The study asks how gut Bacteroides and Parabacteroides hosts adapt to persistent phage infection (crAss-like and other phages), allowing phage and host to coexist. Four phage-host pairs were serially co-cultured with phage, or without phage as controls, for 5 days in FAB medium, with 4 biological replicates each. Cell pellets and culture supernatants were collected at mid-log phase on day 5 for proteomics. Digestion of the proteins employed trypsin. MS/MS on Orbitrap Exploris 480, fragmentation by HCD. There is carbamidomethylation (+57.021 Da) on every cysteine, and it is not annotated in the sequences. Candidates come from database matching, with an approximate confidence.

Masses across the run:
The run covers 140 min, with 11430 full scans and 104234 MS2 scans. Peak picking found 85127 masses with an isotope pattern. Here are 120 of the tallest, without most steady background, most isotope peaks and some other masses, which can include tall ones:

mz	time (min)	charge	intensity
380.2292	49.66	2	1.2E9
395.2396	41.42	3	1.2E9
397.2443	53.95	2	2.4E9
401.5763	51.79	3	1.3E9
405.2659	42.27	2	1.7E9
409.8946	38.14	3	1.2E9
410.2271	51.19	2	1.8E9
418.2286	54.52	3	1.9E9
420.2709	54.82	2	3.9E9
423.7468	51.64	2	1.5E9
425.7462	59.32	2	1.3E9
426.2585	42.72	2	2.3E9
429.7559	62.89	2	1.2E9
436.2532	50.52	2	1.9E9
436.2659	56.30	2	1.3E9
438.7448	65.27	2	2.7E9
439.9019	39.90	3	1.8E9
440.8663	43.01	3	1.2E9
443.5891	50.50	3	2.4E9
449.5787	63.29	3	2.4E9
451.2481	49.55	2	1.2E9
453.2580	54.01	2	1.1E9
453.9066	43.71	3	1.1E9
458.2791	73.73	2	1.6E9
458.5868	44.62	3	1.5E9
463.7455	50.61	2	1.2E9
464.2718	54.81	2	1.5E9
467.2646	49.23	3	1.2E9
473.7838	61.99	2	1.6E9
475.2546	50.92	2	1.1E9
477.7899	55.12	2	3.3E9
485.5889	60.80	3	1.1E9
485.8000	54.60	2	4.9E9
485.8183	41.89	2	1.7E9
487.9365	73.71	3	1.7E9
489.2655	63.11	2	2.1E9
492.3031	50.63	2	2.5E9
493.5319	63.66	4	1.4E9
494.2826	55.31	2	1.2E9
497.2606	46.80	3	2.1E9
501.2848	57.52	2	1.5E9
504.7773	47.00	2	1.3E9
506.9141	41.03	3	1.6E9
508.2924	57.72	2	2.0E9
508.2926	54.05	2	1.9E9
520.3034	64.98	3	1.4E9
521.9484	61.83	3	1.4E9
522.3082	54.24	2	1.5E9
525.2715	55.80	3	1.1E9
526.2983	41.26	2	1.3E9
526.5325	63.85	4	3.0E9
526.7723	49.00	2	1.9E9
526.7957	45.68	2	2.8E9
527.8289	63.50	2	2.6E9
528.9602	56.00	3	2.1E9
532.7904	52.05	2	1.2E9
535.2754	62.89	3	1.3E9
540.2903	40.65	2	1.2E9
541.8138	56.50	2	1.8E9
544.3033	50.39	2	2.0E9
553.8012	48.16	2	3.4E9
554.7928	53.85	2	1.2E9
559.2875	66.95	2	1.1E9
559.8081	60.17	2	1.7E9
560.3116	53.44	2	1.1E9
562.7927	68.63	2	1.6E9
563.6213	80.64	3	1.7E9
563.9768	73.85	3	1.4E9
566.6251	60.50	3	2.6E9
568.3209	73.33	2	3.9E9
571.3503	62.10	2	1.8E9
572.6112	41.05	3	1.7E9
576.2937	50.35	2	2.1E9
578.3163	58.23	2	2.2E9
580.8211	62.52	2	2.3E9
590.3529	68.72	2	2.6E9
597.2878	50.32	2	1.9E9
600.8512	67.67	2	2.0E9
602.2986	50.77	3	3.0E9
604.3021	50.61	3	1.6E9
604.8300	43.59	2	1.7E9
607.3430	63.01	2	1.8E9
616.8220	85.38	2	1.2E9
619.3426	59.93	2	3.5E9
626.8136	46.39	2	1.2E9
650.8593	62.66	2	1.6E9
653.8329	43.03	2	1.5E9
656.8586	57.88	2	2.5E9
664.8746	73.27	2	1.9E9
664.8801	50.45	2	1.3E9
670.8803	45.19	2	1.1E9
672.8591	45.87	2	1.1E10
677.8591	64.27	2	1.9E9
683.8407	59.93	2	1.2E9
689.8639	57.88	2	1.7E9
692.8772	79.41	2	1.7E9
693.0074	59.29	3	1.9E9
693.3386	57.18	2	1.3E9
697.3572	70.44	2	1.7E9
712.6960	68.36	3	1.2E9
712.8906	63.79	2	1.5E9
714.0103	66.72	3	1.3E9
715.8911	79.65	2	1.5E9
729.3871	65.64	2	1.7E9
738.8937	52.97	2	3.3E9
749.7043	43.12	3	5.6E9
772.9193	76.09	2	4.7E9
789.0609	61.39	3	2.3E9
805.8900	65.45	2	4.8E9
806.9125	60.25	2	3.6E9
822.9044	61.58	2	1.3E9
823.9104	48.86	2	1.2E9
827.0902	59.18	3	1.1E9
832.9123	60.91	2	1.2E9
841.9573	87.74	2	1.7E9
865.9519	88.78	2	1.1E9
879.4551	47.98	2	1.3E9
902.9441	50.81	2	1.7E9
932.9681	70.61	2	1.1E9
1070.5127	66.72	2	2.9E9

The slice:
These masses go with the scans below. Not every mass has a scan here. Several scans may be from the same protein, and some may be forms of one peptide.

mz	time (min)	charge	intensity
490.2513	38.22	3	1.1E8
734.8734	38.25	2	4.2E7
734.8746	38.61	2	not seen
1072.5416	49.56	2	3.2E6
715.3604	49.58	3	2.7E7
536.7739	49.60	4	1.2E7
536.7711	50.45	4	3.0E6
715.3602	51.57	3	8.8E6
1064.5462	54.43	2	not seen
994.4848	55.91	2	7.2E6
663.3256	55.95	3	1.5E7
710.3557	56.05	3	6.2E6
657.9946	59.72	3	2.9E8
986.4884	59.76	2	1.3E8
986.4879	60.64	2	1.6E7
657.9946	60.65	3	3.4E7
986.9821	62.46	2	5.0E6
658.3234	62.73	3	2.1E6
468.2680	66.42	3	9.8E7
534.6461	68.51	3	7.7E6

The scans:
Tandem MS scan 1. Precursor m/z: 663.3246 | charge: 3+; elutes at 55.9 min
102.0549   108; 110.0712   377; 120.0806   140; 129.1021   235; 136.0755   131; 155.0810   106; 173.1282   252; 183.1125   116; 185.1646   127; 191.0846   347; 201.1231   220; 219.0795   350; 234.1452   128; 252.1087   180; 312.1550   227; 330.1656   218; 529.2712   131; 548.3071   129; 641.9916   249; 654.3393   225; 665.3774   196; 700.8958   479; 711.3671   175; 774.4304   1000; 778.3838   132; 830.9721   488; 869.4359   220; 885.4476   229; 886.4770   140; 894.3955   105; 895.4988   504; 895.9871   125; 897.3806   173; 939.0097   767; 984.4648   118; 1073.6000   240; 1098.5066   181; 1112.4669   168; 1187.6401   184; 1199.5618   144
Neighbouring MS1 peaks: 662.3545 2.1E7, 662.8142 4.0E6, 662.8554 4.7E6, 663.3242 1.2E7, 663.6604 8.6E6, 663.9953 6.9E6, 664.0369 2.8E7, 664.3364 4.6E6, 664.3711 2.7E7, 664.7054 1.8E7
Match: M[Oxidation]ATIDKLTNDGTYSNLSK
How sure: confident
Protein: Small ribosomal subunit protein uS2 (rpsB, Q8A0Z4, Bacteroides thetaiotaomicron)
Fragment ions: 129.1021 is y1-H2O, 136.0755 is immonium Y, 155.0810 is b2-CH4SO, 191.0846 is a2, 219.0795 is b2, 234.1452 is y2, 312.1550 is internal TID-H2O, 330.1656 is internal TID, 548.3071 is y5, 641.9916 is precursor-CH4SO³⁺, 711.3671 is y6, 778.3838 is y14²⁺, 869.4359 is y8, 885.4476 is y16²⁺, 984.4648 is y9, 1098.5066 is y10, 1199.5618 is y11

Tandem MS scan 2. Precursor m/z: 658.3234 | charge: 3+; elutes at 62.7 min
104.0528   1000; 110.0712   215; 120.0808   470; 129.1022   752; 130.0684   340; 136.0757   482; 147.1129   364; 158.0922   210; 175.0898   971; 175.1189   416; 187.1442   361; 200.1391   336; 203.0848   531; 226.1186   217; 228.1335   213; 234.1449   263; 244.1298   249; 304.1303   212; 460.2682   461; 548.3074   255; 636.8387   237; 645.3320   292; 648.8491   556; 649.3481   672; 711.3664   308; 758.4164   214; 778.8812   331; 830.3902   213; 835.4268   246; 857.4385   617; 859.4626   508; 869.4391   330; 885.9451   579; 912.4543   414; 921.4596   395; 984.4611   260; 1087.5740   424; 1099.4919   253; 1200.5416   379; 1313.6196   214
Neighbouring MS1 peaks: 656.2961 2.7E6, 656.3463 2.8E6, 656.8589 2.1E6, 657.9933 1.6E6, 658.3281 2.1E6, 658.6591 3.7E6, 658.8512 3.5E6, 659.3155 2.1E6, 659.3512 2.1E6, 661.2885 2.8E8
Relative to scan 1, this peptide measures about 15.00 Da lighter. The peaks in common include scan 1's y2, y5, y6, y8 and y9.
Match: MATIDKLTN[Deamidated]DGTYSNLSK
How sure: confident
Protein: Small ribosomal subunit protein uS2 (rpsB, Q8A0Z4, Bacteroides thetaiotaomicron)
Fragment ions: 104.0528 is immonium M, 129.1022 is y1-H2O, 136.0757 is immonium Y, 147.1129 is y1, 175.0898 is a2, 200.1391 is internal NL-CO, 203.0848 is b2, 228.1335 is internal NL, 234.1449 is y2, 244.1298 is internal DK, 304.1303 is b3, 548.3074 is y5, 711.3664 is y6, 778.8812 is y14²⁺, 835.4268 is y15²⁺, 857.4385 is b8-NH3, 869.4391 is y8, 885.9451 is y16²⁺, 912.4543 is y17-H2O²⁺, 921.4596 is y17²⁺, 984.4611 is y9, 1099.4919 is y10, 1200.5416 is y11, 1313.6196 is y12

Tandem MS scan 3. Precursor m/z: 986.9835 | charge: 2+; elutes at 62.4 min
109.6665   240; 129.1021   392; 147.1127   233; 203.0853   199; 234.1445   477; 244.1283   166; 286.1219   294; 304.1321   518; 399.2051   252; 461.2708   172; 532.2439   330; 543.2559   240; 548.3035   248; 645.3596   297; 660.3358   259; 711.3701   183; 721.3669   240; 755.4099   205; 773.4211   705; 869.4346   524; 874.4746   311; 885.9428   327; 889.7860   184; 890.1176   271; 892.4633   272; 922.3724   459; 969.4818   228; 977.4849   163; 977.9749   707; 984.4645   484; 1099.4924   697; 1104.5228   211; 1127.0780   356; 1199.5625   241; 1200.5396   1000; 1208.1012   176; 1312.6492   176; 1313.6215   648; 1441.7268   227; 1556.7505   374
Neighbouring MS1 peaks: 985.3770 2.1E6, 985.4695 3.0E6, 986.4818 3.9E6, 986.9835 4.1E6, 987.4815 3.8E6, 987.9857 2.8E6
Same neutral mass as scan 2, in a different charge state and at about the same time. The peaks in common include scan 2's y5, y6, y8, y9, y10, y11, y12 and y16²⁺.
Match: MATIDKLTN[Deamidated]DGTYSNLSK
How sure: confident
Protein: Small ribosomal subunit protein uS2 (rpsB, Q8A0Z4, Bacteroides thetaiotaomicron)
Fragment ions: 129.1021 is y1-H2O, 147.1127 is y1, 203.0853 is b2, 234.1445 is y2, 244.1283 is internal DK, 286.1219 is b3-H2O, 304.1321 is b3, 399.2051 is b4-H2O, 461.2708 is y4, 532.2439 is b5, 548.3035 is y5, 660.3358 is b6, 711.3701 is y6, 721.3669 is y13²⁺, 755.4099 is b7-H2O, 773.4211 is b7, 869.4346 is y8, 874.4746 is b8, 885.9428 is y16²⁺, 977.9749 is precursor-H2O²⁺, 984.4645 is y9, 1099.4924 is y10, 1104.5228 is b10, 1200.5396 is y11, 1313.6215 is y12, 1441.7268 is y13, 1556.7505 is y14

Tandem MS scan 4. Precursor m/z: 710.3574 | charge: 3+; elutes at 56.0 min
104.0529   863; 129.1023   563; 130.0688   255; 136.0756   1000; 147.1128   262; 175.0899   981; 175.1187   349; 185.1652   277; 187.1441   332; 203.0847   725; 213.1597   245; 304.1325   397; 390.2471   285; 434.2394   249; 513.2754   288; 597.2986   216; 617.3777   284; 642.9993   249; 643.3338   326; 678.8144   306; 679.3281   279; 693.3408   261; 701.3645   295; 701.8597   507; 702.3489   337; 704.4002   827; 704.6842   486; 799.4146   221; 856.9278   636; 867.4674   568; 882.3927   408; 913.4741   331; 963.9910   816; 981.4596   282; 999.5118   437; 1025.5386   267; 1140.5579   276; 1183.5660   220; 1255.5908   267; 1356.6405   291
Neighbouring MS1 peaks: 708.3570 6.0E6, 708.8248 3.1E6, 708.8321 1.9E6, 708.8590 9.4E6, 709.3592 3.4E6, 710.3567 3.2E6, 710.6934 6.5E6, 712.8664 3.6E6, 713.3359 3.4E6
Against scan 3, this peptide measures about 156.10 Da heavier. The peaks in common include that scan's b2 and b3. Moved by the same mass: scan 3's y2 to 390.2471 (y3 here), y4 to 617.3777 (y5 here), y5 to 704.4002 (y6 here), y6 to 867.4674 (y7 here), y8 to 1025.5386 (y9 here).
Match: MATIDKLTN[Deamidated]DGTYSNLSKR
How sure: confident
Protein: Small ribosomal subunit protein uS2 (rpsB, Q8A0Z4, Bacteroides thetaiotaomicron)
Fragment ions: 104.0529 is immonium M, 136.0756 is immonium Y, 175.0899 is a2, 175.1187 is y1, 203.0847 is b2, 304.1325 is b3, 390.2471 is y3, 434.2394 is y7²⁺, 513.2754 is y9²⁺, 617.3777 is y5, 642.9993 is y17³⁺, 643.3338 is y17³⁺ M+1, 678.8144 is y12²⁺, 704.4002 is y6, 704.6842 is precursor-NH3³⁺, 799.4146 is y14²⁺, 856.9278 is y15²⁺, 867.4674 is y7, 913.4741 is y16²⁺, 963.9910 is y17²⁺, 999.5118 is y18²⁺, 1025.5386 is y9, 1140.5579 is y10, 1255.5908 is y11, 1356.6405 is y12

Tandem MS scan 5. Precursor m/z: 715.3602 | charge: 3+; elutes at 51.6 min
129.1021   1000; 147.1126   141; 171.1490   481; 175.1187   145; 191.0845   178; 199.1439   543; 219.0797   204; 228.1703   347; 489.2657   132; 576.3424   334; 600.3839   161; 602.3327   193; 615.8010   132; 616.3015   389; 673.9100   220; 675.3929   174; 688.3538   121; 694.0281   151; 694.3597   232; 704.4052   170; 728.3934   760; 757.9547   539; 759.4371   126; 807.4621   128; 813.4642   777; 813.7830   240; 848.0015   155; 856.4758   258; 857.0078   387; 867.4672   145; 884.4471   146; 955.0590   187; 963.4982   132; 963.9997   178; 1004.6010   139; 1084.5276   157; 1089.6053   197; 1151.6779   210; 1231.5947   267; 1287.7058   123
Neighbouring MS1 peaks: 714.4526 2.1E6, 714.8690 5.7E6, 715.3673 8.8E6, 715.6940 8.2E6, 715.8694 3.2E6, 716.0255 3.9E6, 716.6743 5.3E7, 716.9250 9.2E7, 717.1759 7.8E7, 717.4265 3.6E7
Relative to scan 1, the neutral mass is about 156.11 Da heavier. The peaks in common include that scan's b2. Shifted by that mass, divided by the ion's charge: that scan's y5 to 704.4052 (y6 here), y6 to 867.4672 (y7 here), y16²⁺ to 963.4982 (y17²⁺ here).
Match: M[Oxidation]ATIDKLTNDGTYSNLSKR
How sure: tentative
Protein: Small ribosomal subunit protein uS2 (rpsB, Q8A0Z4, Bacteroides thetaiotaomicron), if the peptide is right
Fragment ions: 175.1187 is y1, 191.0845 is a2, 219.0797 is b2, 694.0281 is precursor-CH4SO³⁺, 694.3597 is precursor-CH4SO³⁺ M+1, 704.4052 is y6, 867.4672 is y7, 963.4982 is y17²⁺, 963.9997 is y17²⁺ M+1

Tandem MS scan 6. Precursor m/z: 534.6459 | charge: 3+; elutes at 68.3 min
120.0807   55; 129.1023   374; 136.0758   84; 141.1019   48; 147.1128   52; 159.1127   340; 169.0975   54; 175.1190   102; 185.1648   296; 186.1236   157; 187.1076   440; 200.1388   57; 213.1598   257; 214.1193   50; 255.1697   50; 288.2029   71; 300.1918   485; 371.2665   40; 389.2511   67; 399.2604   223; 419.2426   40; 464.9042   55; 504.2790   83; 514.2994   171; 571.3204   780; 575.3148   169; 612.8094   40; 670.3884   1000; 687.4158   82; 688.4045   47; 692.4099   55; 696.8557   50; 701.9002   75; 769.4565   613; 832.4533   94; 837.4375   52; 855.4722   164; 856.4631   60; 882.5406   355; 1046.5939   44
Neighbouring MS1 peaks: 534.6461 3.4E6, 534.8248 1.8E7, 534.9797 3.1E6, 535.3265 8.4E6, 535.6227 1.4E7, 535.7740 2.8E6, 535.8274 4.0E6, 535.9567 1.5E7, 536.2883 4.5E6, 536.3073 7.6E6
Match: AKLDKTLGSIADLTR
How sure: confident
Protein: Small ribosomal subunit protein uS2 (rpsB, Q8A0Z4, Bacteroides thetaiotaomicron)
Fragment ions: 175.1190 is y1, 186.1236 is y3-H2O²⁺, 200.1388 is b2, 389.2511 is y3, 504.2790 is y4, 575.3148 is y5, 670.3884 is y6-H2O, 688.4045 is y6, 701.9002 is y13²⁺, 832.4533 is y8, 1046.5939 is y10
Probable second peptide in the scan: SVIVVGPELR [z=2] - 187.1076 is b2, 288.2029 is y2, 300.1918 is b3, 399.2604 is b4, 514.2994 is y4, 571.3204 is y5, 769.4565 is y7, 882.5406 is y8

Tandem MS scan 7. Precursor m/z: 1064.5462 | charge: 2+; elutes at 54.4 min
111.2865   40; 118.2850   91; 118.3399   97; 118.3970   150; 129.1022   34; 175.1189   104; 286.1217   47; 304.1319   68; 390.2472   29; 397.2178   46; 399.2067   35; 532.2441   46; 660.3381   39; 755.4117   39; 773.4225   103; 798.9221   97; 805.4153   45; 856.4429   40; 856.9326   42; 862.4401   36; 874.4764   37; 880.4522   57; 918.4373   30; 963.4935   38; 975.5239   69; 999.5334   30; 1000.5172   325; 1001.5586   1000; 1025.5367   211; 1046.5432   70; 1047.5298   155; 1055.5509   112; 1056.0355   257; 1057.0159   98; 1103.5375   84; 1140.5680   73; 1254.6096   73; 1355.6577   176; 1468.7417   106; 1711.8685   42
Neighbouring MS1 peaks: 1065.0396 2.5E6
Compared with scan 4, the neutral mass is about 0.97 Da lighter. Recurring here: that scan's b3, y1, y3, y9 and y10. Shifted by that mass, divided by the ion's charge: that scan's y11 to 1254.6096, y12 to 1355.6577, y14²⁺ to 798.9221, y15²⁺ to 856.4429, y17²⁺ to 963.4935.
Match: MATIDKLTNDGTYSNLSKR
How sure: fairly confident
Protein: Small ribosomal subunit protein uS2 (rpsB, Q8A0Z4, Bacteroides thetaiotaomicron)
Fragment ions: 175.1189 is y1, 286.1217 is b3-H2O, 304.1319 is b3, 390.2472 is y3, 399.2067 is b4-H2O, 532.2441 is b5, 660.3381 is b6, 755.4117 is b7-H2O, 773.4225 is b7, 798.9221 is y14²⁺, 856.4429 is y15²⁺, 874.4764 is b8, 963.4935 is y17²⁺, 1025.5367 is y9, 1055.5509 is precursor-H2O²⁺, 1056.0355 is precursor-NH3²⁺, 1103.5375 is b10, 1140.5680 is y10, 1254.6096 is y11, 1355.6577 is y12, 1468.7417 is y13, 1711.8685 is y15

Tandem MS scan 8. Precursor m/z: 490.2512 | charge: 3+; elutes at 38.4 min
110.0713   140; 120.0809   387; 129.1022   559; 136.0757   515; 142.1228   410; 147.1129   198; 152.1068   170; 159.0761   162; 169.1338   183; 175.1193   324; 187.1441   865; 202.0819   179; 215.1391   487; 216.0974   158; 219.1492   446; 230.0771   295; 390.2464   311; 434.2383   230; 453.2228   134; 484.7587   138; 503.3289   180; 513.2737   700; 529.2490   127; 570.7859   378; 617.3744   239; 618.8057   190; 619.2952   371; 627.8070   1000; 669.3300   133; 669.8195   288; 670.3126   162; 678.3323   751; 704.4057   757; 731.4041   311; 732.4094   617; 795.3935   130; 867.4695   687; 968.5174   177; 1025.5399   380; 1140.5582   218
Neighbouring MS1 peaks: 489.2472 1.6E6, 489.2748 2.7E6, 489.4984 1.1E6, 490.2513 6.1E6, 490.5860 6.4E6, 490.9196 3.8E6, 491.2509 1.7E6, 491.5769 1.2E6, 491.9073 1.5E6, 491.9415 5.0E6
Against scan 7, the neutral mass is about 659.35 Da lighter. The peaks in common include that scan's y1, y3, y9 and y10.
Match: LTNDGTYSNLSKR
How sure: confident
Protein: Small ribosomal subunit protein uS2 (rpsB, Q8A0Z4, Bacteroides thetaiotaomicron)
Fragment ions: 136.0757 is immonium Y, 159.0761 is internal GT, 175.1193 is y1, 187.1441 is a2, 202.0819 is internal SN, 215.1391 is b2, 216.0974 is internal TN, 230.0771 is internal ND, 390.2464 is y3, 434.2383 is y7²⁺, 484.7587 is y8²⁺, 503.3289 is y4, 513.2737 is y9²⁺, 570.7859 is y10²⁺, 617.3744 is y5, 618.8057 is y11-H2O²⁺, 619.2952 is y11-NH3²⁺, 627.8070 is y11²⁺, 669.3300 is y12-H2O²⁺, 669.8195 is y12-NH3²⁺, 678.3323 is y12²⁺, 704.4057 is y6, 867.4695 is y7, 968.5174 is y8, 1025.5399 is y9, 1140.5582 is y10

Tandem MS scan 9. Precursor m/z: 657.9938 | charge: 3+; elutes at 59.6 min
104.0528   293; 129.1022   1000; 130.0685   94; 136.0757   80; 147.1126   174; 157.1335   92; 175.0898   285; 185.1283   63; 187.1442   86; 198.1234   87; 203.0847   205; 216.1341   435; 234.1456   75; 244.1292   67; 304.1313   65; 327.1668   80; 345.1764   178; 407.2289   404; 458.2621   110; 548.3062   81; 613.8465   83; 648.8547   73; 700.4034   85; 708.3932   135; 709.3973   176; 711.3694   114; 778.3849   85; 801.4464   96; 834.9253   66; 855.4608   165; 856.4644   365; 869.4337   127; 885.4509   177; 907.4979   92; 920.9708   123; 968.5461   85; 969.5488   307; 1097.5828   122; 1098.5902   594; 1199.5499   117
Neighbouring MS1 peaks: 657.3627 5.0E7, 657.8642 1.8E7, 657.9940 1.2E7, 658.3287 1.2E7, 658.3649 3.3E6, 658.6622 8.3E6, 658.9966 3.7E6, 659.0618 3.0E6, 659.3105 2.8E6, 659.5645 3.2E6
Relative to scan 2, the neutral mass is about 0.99 Da lighter. Shared peaks include scan 2's b2, b3, y1, y2, y5, y6 and y8. Moved by the same mass, divided by the ion's charge: that scan's y11 to 1199.5499, y14²⁺ to 778.3849, y15²⁺ to 834.9253, y16²⁺ to 885.4509, y17²⁺ to 920.9708.
Match: MATIDKLTNDGTYSNLSK
How sure: confident
Protein: Small ribosomal subunit protein uS2 (rpsB, Q8A0Z4, Bacteroides thetaiotaomicron)
Fragment ions: 104.0528 is immonium M, 129.1022 is y1-H2O, 136.0757 is immonium Y, 147.1126 is y1, 175.0898 is a2, 203.0847 is b2, 216.1341 is y2-H2O, 234.1456 is y2, 244.1292 is internal DK, 304.1313 is b3, 458.2621 is internal TIDK, 548.3062 is y5, 711.3694 is y6, 778.3849 is y14²⁺, 834.9253 is y15²⁺, 856.4644 is b8-H2O, 869.4337 is y8, 885.4509 is y16²⁺, 920.9708 is y17²⁺, 1199.5499 is y11

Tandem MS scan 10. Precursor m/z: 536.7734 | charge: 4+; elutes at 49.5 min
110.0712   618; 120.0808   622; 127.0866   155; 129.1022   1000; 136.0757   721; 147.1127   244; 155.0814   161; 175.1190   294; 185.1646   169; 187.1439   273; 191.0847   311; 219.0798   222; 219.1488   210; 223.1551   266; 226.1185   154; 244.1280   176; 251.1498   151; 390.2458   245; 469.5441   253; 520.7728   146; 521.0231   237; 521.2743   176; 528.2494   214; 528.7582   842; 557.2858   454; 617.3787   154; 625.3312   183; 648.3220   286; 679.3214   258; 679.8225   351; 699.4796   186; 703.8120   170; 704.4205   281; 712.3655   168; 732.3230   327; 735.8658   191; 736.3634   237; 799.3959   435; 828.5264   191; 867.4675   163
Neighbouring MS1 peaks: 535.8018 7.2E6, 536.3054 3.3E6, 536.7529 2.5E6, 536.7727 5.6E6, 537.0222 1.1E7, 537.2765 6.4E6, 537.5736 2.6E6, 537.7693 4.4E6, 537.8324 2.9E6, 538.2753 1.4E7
Compared with scan 4, the neutral mass is about 15.01 Da heavier. Recurring here: scan 4's y1, y3, y5 and y7.
Match: M[Oxidation]ATIDKLTNDGTYSNLSKR
How sure: fairly confident
Protein: Small ribosomal subunit protein uS2 (rpsB, Q8A0Z4, Bacteroides thetaiotaomicron)
Fragment ions: 136.0757 is immonium Y, 155.0814 is b2-CH4SO, 175.1190 is y1, 191.0847 is a2, 219.0798 is b2, 390.2458 is y3, 520.7728 is precursor-CH4SO⁴⁺, 521.0231 is precursor-CH4SO⁴⁺ M+1, 521.2743 is precursor-CH4SO⁴⁺ M+2, 617.3787 is y5, 867.4675 is y7

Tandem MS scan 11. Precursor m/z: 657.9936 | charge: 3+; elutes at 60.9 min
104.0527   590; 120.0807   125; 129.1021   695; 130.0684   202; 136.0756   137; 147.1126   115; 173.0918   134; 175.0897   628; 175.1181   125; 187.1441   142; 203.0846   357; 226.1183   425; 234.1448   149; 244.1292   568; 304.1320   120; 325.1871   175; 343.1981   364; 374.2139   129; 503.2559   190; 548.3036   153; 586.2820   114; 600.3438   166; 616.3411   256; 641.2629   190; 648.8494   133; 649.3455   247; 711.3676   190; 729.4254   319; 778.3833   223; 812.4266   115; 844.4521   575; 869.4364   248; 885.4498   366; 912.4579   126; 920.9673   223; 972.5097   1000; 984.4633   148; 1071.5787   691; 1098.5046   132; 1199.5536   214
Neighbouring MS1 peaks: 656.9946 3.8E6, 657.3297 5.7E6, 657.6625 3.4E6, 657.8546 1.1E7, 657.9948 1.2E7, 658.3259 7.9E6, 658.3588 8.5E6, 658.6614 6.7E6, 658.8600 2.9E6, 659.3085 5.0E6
Same precursor as scan 9. Shared peaks include scan 9's y2, y5, y6, y8, y11, y14²⁺, y16²⁺ and y17²⁺.
Match: MATIDKLTNDGTYSNLSK
How sure: confident
Protein: Small ribosomal subunit protein uS2 (rpsB, Q8A0Z4, Bacteroides thetaiotaomicron)
Fragment ions: 104.0527 is immonium M, 129.1021 is y1-H2O, 136.0756 is immonium Y, 147.1126 is y1, 175.0897 is a2, 203.0846 is b2, 234.1448 is y2, 304.1320 is b3, 548.3036 is y5, 711.3676 is y6, 778.3833 is y14²⁺, 869.4364 is y8, 885.4498 is y16²⁺, 912.4579 is y17-NH3²⁺, 920.9673 is y17²⁺, 984.4633 is y9, 1098.5046 is y10, 1199.5536 is y11
Probable second peptide in the scan: DKVQDLLEQAR [z=2] - 175.1181 is y1, 244.1292 is b2, 343.1981 is b3, 374.2139 is y3, 503.2559 is y4, 586.2820 is b5, 616.3411 is y5, 729.4254 is y6, 844.4521 is y7, 972.5097 is y8, 1071.5787 is y9

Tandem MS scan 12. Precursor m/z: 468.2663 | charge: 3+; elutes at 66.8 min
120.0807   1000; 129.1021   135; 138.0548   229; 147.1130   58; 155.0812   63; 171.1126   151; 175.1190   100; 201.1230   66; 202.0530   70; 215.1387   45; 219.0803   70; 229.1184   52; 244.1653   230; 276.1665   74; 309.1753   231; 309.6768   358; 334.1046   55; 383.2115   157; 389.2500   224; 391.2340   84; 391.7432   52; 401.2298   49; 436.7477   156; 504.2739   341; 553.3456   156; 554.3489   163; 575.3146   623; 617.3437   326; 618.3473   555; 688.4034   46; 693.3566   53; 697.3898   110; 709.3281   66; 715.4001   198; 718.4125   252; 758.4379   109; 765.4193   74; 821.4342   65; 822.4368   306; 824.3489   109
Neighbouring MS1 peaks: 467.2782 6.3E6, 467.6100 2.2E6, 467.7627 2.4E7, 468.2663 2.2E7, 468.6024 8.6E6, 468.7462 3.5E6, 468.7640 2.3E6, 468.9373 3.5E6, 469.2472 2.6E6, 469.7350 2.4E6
Against scan 6, the neutral mass is about 199.14 Da lighter. The peaks in common include scan 6's y1, y3, y4, y5 and y6.
Match: LDKTLGSIADLTR
How sure: confident
Protein: Small ribosomal subunit protein uS2 (rpsB, Q8A0Z4, Bacteroides thetaiotaomicron)
Fragment ions: 175.1190 is y1, 201.1230 is a2, 229.1184 is b2, 276.1665 is y2, 389.2500 is y3, 504.2739 is y4, 575.3146 is y5, 688.4034 is y6, 697.3898 is b7-H2O, 715.4001 is b7

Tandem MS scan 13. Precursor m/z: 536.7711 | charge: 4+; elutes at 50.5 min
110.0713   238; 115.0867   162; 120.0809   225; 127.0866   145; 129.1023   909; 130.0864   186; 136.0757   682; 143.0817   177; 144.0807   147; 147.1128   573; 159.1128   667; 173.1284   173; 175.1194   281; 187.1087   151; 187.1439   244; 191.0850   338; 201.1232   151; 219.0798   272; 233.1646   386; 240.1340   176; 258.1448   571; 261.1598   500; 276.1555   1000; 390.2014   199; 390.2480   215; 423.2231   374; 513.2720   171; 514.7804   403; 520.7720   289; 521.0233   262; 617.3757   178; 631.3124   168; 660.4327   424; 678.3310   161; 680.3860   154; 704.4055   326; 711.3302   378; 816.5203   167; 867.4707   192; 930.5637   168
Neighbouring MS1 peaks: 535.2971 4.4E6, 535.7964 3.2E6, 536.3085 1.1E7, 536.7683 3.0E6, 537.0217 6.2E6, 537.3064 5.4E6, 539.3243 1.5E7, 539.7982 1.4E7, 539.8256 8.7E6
The same precursor as scan 10. Shared peaks include that scan's b2, y1, y3, y5 and y7.
Match: M[Oxidation]ATIDKLTNDGTYSNLSKR
How sure: fairly confident
Protein: Small ribosomal subunit protein uS2 (rpsB, Q8A0Z4, Bacteroides thetaiotaomicron)
Fragment ions: 136.0757 is immonium Y, 175.1194 is y1, 191.0850 is a2, 219.0798 is b2, 390.2480 is y3, 513.2720 is y9²⁺, 520.7720 is precursor-CH4SO⁴⁺, 521.0233 is precursor-CH4SO⁴⁺ M+1, 617.3757 is y5, 678.3310 is y12²⁺, 704.4055 is y6, 867.4707 is y7

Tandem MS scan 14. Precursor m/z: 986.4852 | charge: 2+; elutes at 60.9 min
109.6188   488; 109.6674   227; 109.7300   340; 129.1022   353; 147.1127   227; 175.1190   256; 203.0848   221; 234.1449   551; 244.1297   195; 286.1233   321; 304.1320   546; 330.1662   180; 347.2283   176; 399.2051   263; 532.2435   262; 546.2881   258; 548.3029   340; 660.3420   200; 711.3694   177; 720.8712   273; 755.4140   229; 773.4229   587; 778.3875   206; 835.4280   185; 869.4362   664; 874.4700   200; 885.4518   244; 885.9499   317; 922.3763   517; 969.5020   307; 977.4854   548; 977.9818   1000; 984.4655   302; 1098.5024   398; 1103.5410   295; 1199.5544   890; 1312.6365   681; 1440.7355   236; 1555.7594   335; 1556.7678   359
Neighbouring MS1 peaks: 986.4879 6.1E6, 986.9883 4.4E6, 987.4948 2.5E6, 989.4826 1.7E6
The same neutral mass as scan 11, in a different charge state and at about the same time. The peaks in common include scan 11's y5, y6, y8, y9, y10, y11, y14²⁺ and y16²⁺.
Match: MATIDKLTNDGTYSNLSK
How sure: confident
Protein: Small ribosomal subunit protein uS2 (rpsB, Q8A0Z4, Bacteroides thetaiotaomicron)
Fragment ions: 129.1022 is y1-H2O, 147.1127 is y1, 203.0848 is b2, 234.1449 is y2, 244.1297 is internal DK, 286.1233 is b3-H2O, 304.1320 is b3, 330.1662 is internal TID, 347.2283 is y3, 399.2051 is b4-H2O, 532.2435 is b5, 548.3029 is y5, 660.3420 is b6, 711.3694 is y6, 720.8712 is y13²⁺, 755.4140 is b7-H2O, 773.4229 is b7, 778.3875 is y14²⁺, 869.4362 is y8, 874.4700 is b8, 885.4518 is y16²⁺, 885.9499 is y16²⁺ M+1, 977.4854 is precursor-H2O²⁺, 977.9818 is precursor-NH3²⁺, 984.4655 is y9, 1098.5024 is y10, 1103.5410 is b10, 1199.5544 is y11, 1312.6365 is y12, 1440.7355 is y13, 1555.7594 is y14, 1556.7678 is y14 M+1

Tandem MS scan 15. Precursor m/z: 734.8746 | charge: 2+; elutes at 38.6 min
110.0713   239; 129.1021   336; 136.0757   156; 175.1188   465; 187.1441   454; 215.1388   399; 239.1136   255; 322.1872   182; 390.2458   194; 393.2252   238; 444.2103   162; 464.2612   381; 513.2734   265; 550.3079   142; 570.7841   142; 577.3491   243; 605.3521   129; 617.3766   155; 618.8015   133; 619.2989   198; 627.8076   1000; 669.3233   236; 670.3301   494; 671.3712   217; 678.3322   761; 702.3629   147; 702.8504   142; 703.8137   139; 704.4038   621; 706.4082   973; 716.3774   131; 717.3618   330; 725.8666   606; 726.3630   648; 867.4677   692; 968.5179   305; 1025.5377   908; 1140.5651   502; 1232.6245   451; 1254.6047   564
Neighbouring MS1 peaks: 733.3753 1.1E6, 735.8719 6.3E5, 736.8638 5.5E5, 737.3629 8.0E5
Same neutral mass as scan 8, in a different charge state and at about the same time. The peaks in common include that scan's y7, y8, y9, y9²⁺, y10, y10²⁺, y11²⁺ and y12²⁺.
Match: LTNDGTYSNLSKR
How sure: confident
Protein: Small ribosomal subunit protein uS2 (rpsB, Q8A0Z4, Bacteroides thetaiotaomicron)
Fragment ions: 136.0757 is immonium Y, 175.1188 is y1, 187.1441 is a2, 215.1388 is b2, 390.2458 is y3, 444.2103 is b4, 513.2734 is y9²⁺, 570.7841 is y10²⁺, 617.3766 is y5, 618.8015 is y11-H2O²⁺, 619.2989 is y11-NH3²⁺, 627.8076 is y11²⁺, 669.3233 is y12-H2O²⁺, 678.3322 is y12²⁺, 704.4038 is y6, 725.8666 is precursor-H2O²⁺, 726.3630 is precursor-NH3²⁺, 867.4677 is y7, 968.5179 is y8, 1025.5377 is y9, 1140.5651 is y10, 1254.6047 is y11

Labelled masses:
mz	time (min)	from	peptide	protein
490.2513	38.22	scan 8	LTNDGTYSNLSKR	rpsB
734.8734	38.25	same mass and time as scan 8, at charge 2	LTNDGTYSNLSKR	rpsB
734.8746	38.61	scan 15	LTNDGTYSNLSKR	rpsB
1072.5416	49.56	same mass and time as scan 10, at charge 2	M[Oxidation]ATIDKLTNDGTYSNLSKR	rpsB
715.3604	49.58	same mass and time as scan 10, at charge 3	M[Oxidation]ATIDKLTNDGTYSNLSKR	rpsB
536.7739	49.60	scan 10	M[Oxidation]ATIDKLTNDGTYSNLSKR	rpsB
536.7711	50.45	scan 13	M[Oxidation]ATIDKLTNDGTYSNLSKR	rpsB
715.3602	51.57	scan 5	M[Oxidation]ATIDKLTNDGTYSNLSKR (uncertain)	rpsB, if the peptide is right
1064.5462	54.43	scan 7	MATIDKLTNDGTYSNLSKR	rpsB
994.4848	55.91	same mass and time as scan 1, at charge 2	M[Oxidation]ATIDKLTNDGTYSNLSK	rpsB
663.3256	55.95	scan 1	M[Oxidation]ATIDKLTNDGTYSNLSK	rpsB
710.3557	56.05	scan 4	MATIDKLTN[Deamidated]DGTYSNLSKR	rpsB
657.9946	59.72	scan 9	MATIDKLTNDGTYSNLSK	rpsB
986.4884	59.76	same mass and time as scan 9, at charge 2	MATIDKLTNDGTYSNLSK	rpsB
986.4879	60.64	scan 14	MATIDKLTNDGTYSNLSK	rpsB
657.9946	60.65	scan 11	MATIDKLTNDGTYSNLSK	rpsB
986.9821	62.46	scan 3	MATIDKLTN[Deamidated]DGTYSNLSK	rpsB
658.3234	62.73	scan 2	MATIDKLTN[Deamidated]DGTYSNLSK	rpsB
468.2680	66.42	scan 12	LDKTLGSIADLTR	rpsB
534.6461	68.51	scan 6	AKLDKTLGSIADLTR	rpsB

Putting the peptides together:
- Scans 1, 2, 3, 4, 6, 7, 8, 9, 10, 11, 12, 13, 14 and 15: 5 peptides of Small ribosomal subunit protein uS2 (rpsB, Q8A0Z4, Bacteroides thetaiotaomicron). These scans cover residues 114-132 and 142-156 of its 278 residues. Scan 5 may belong here too.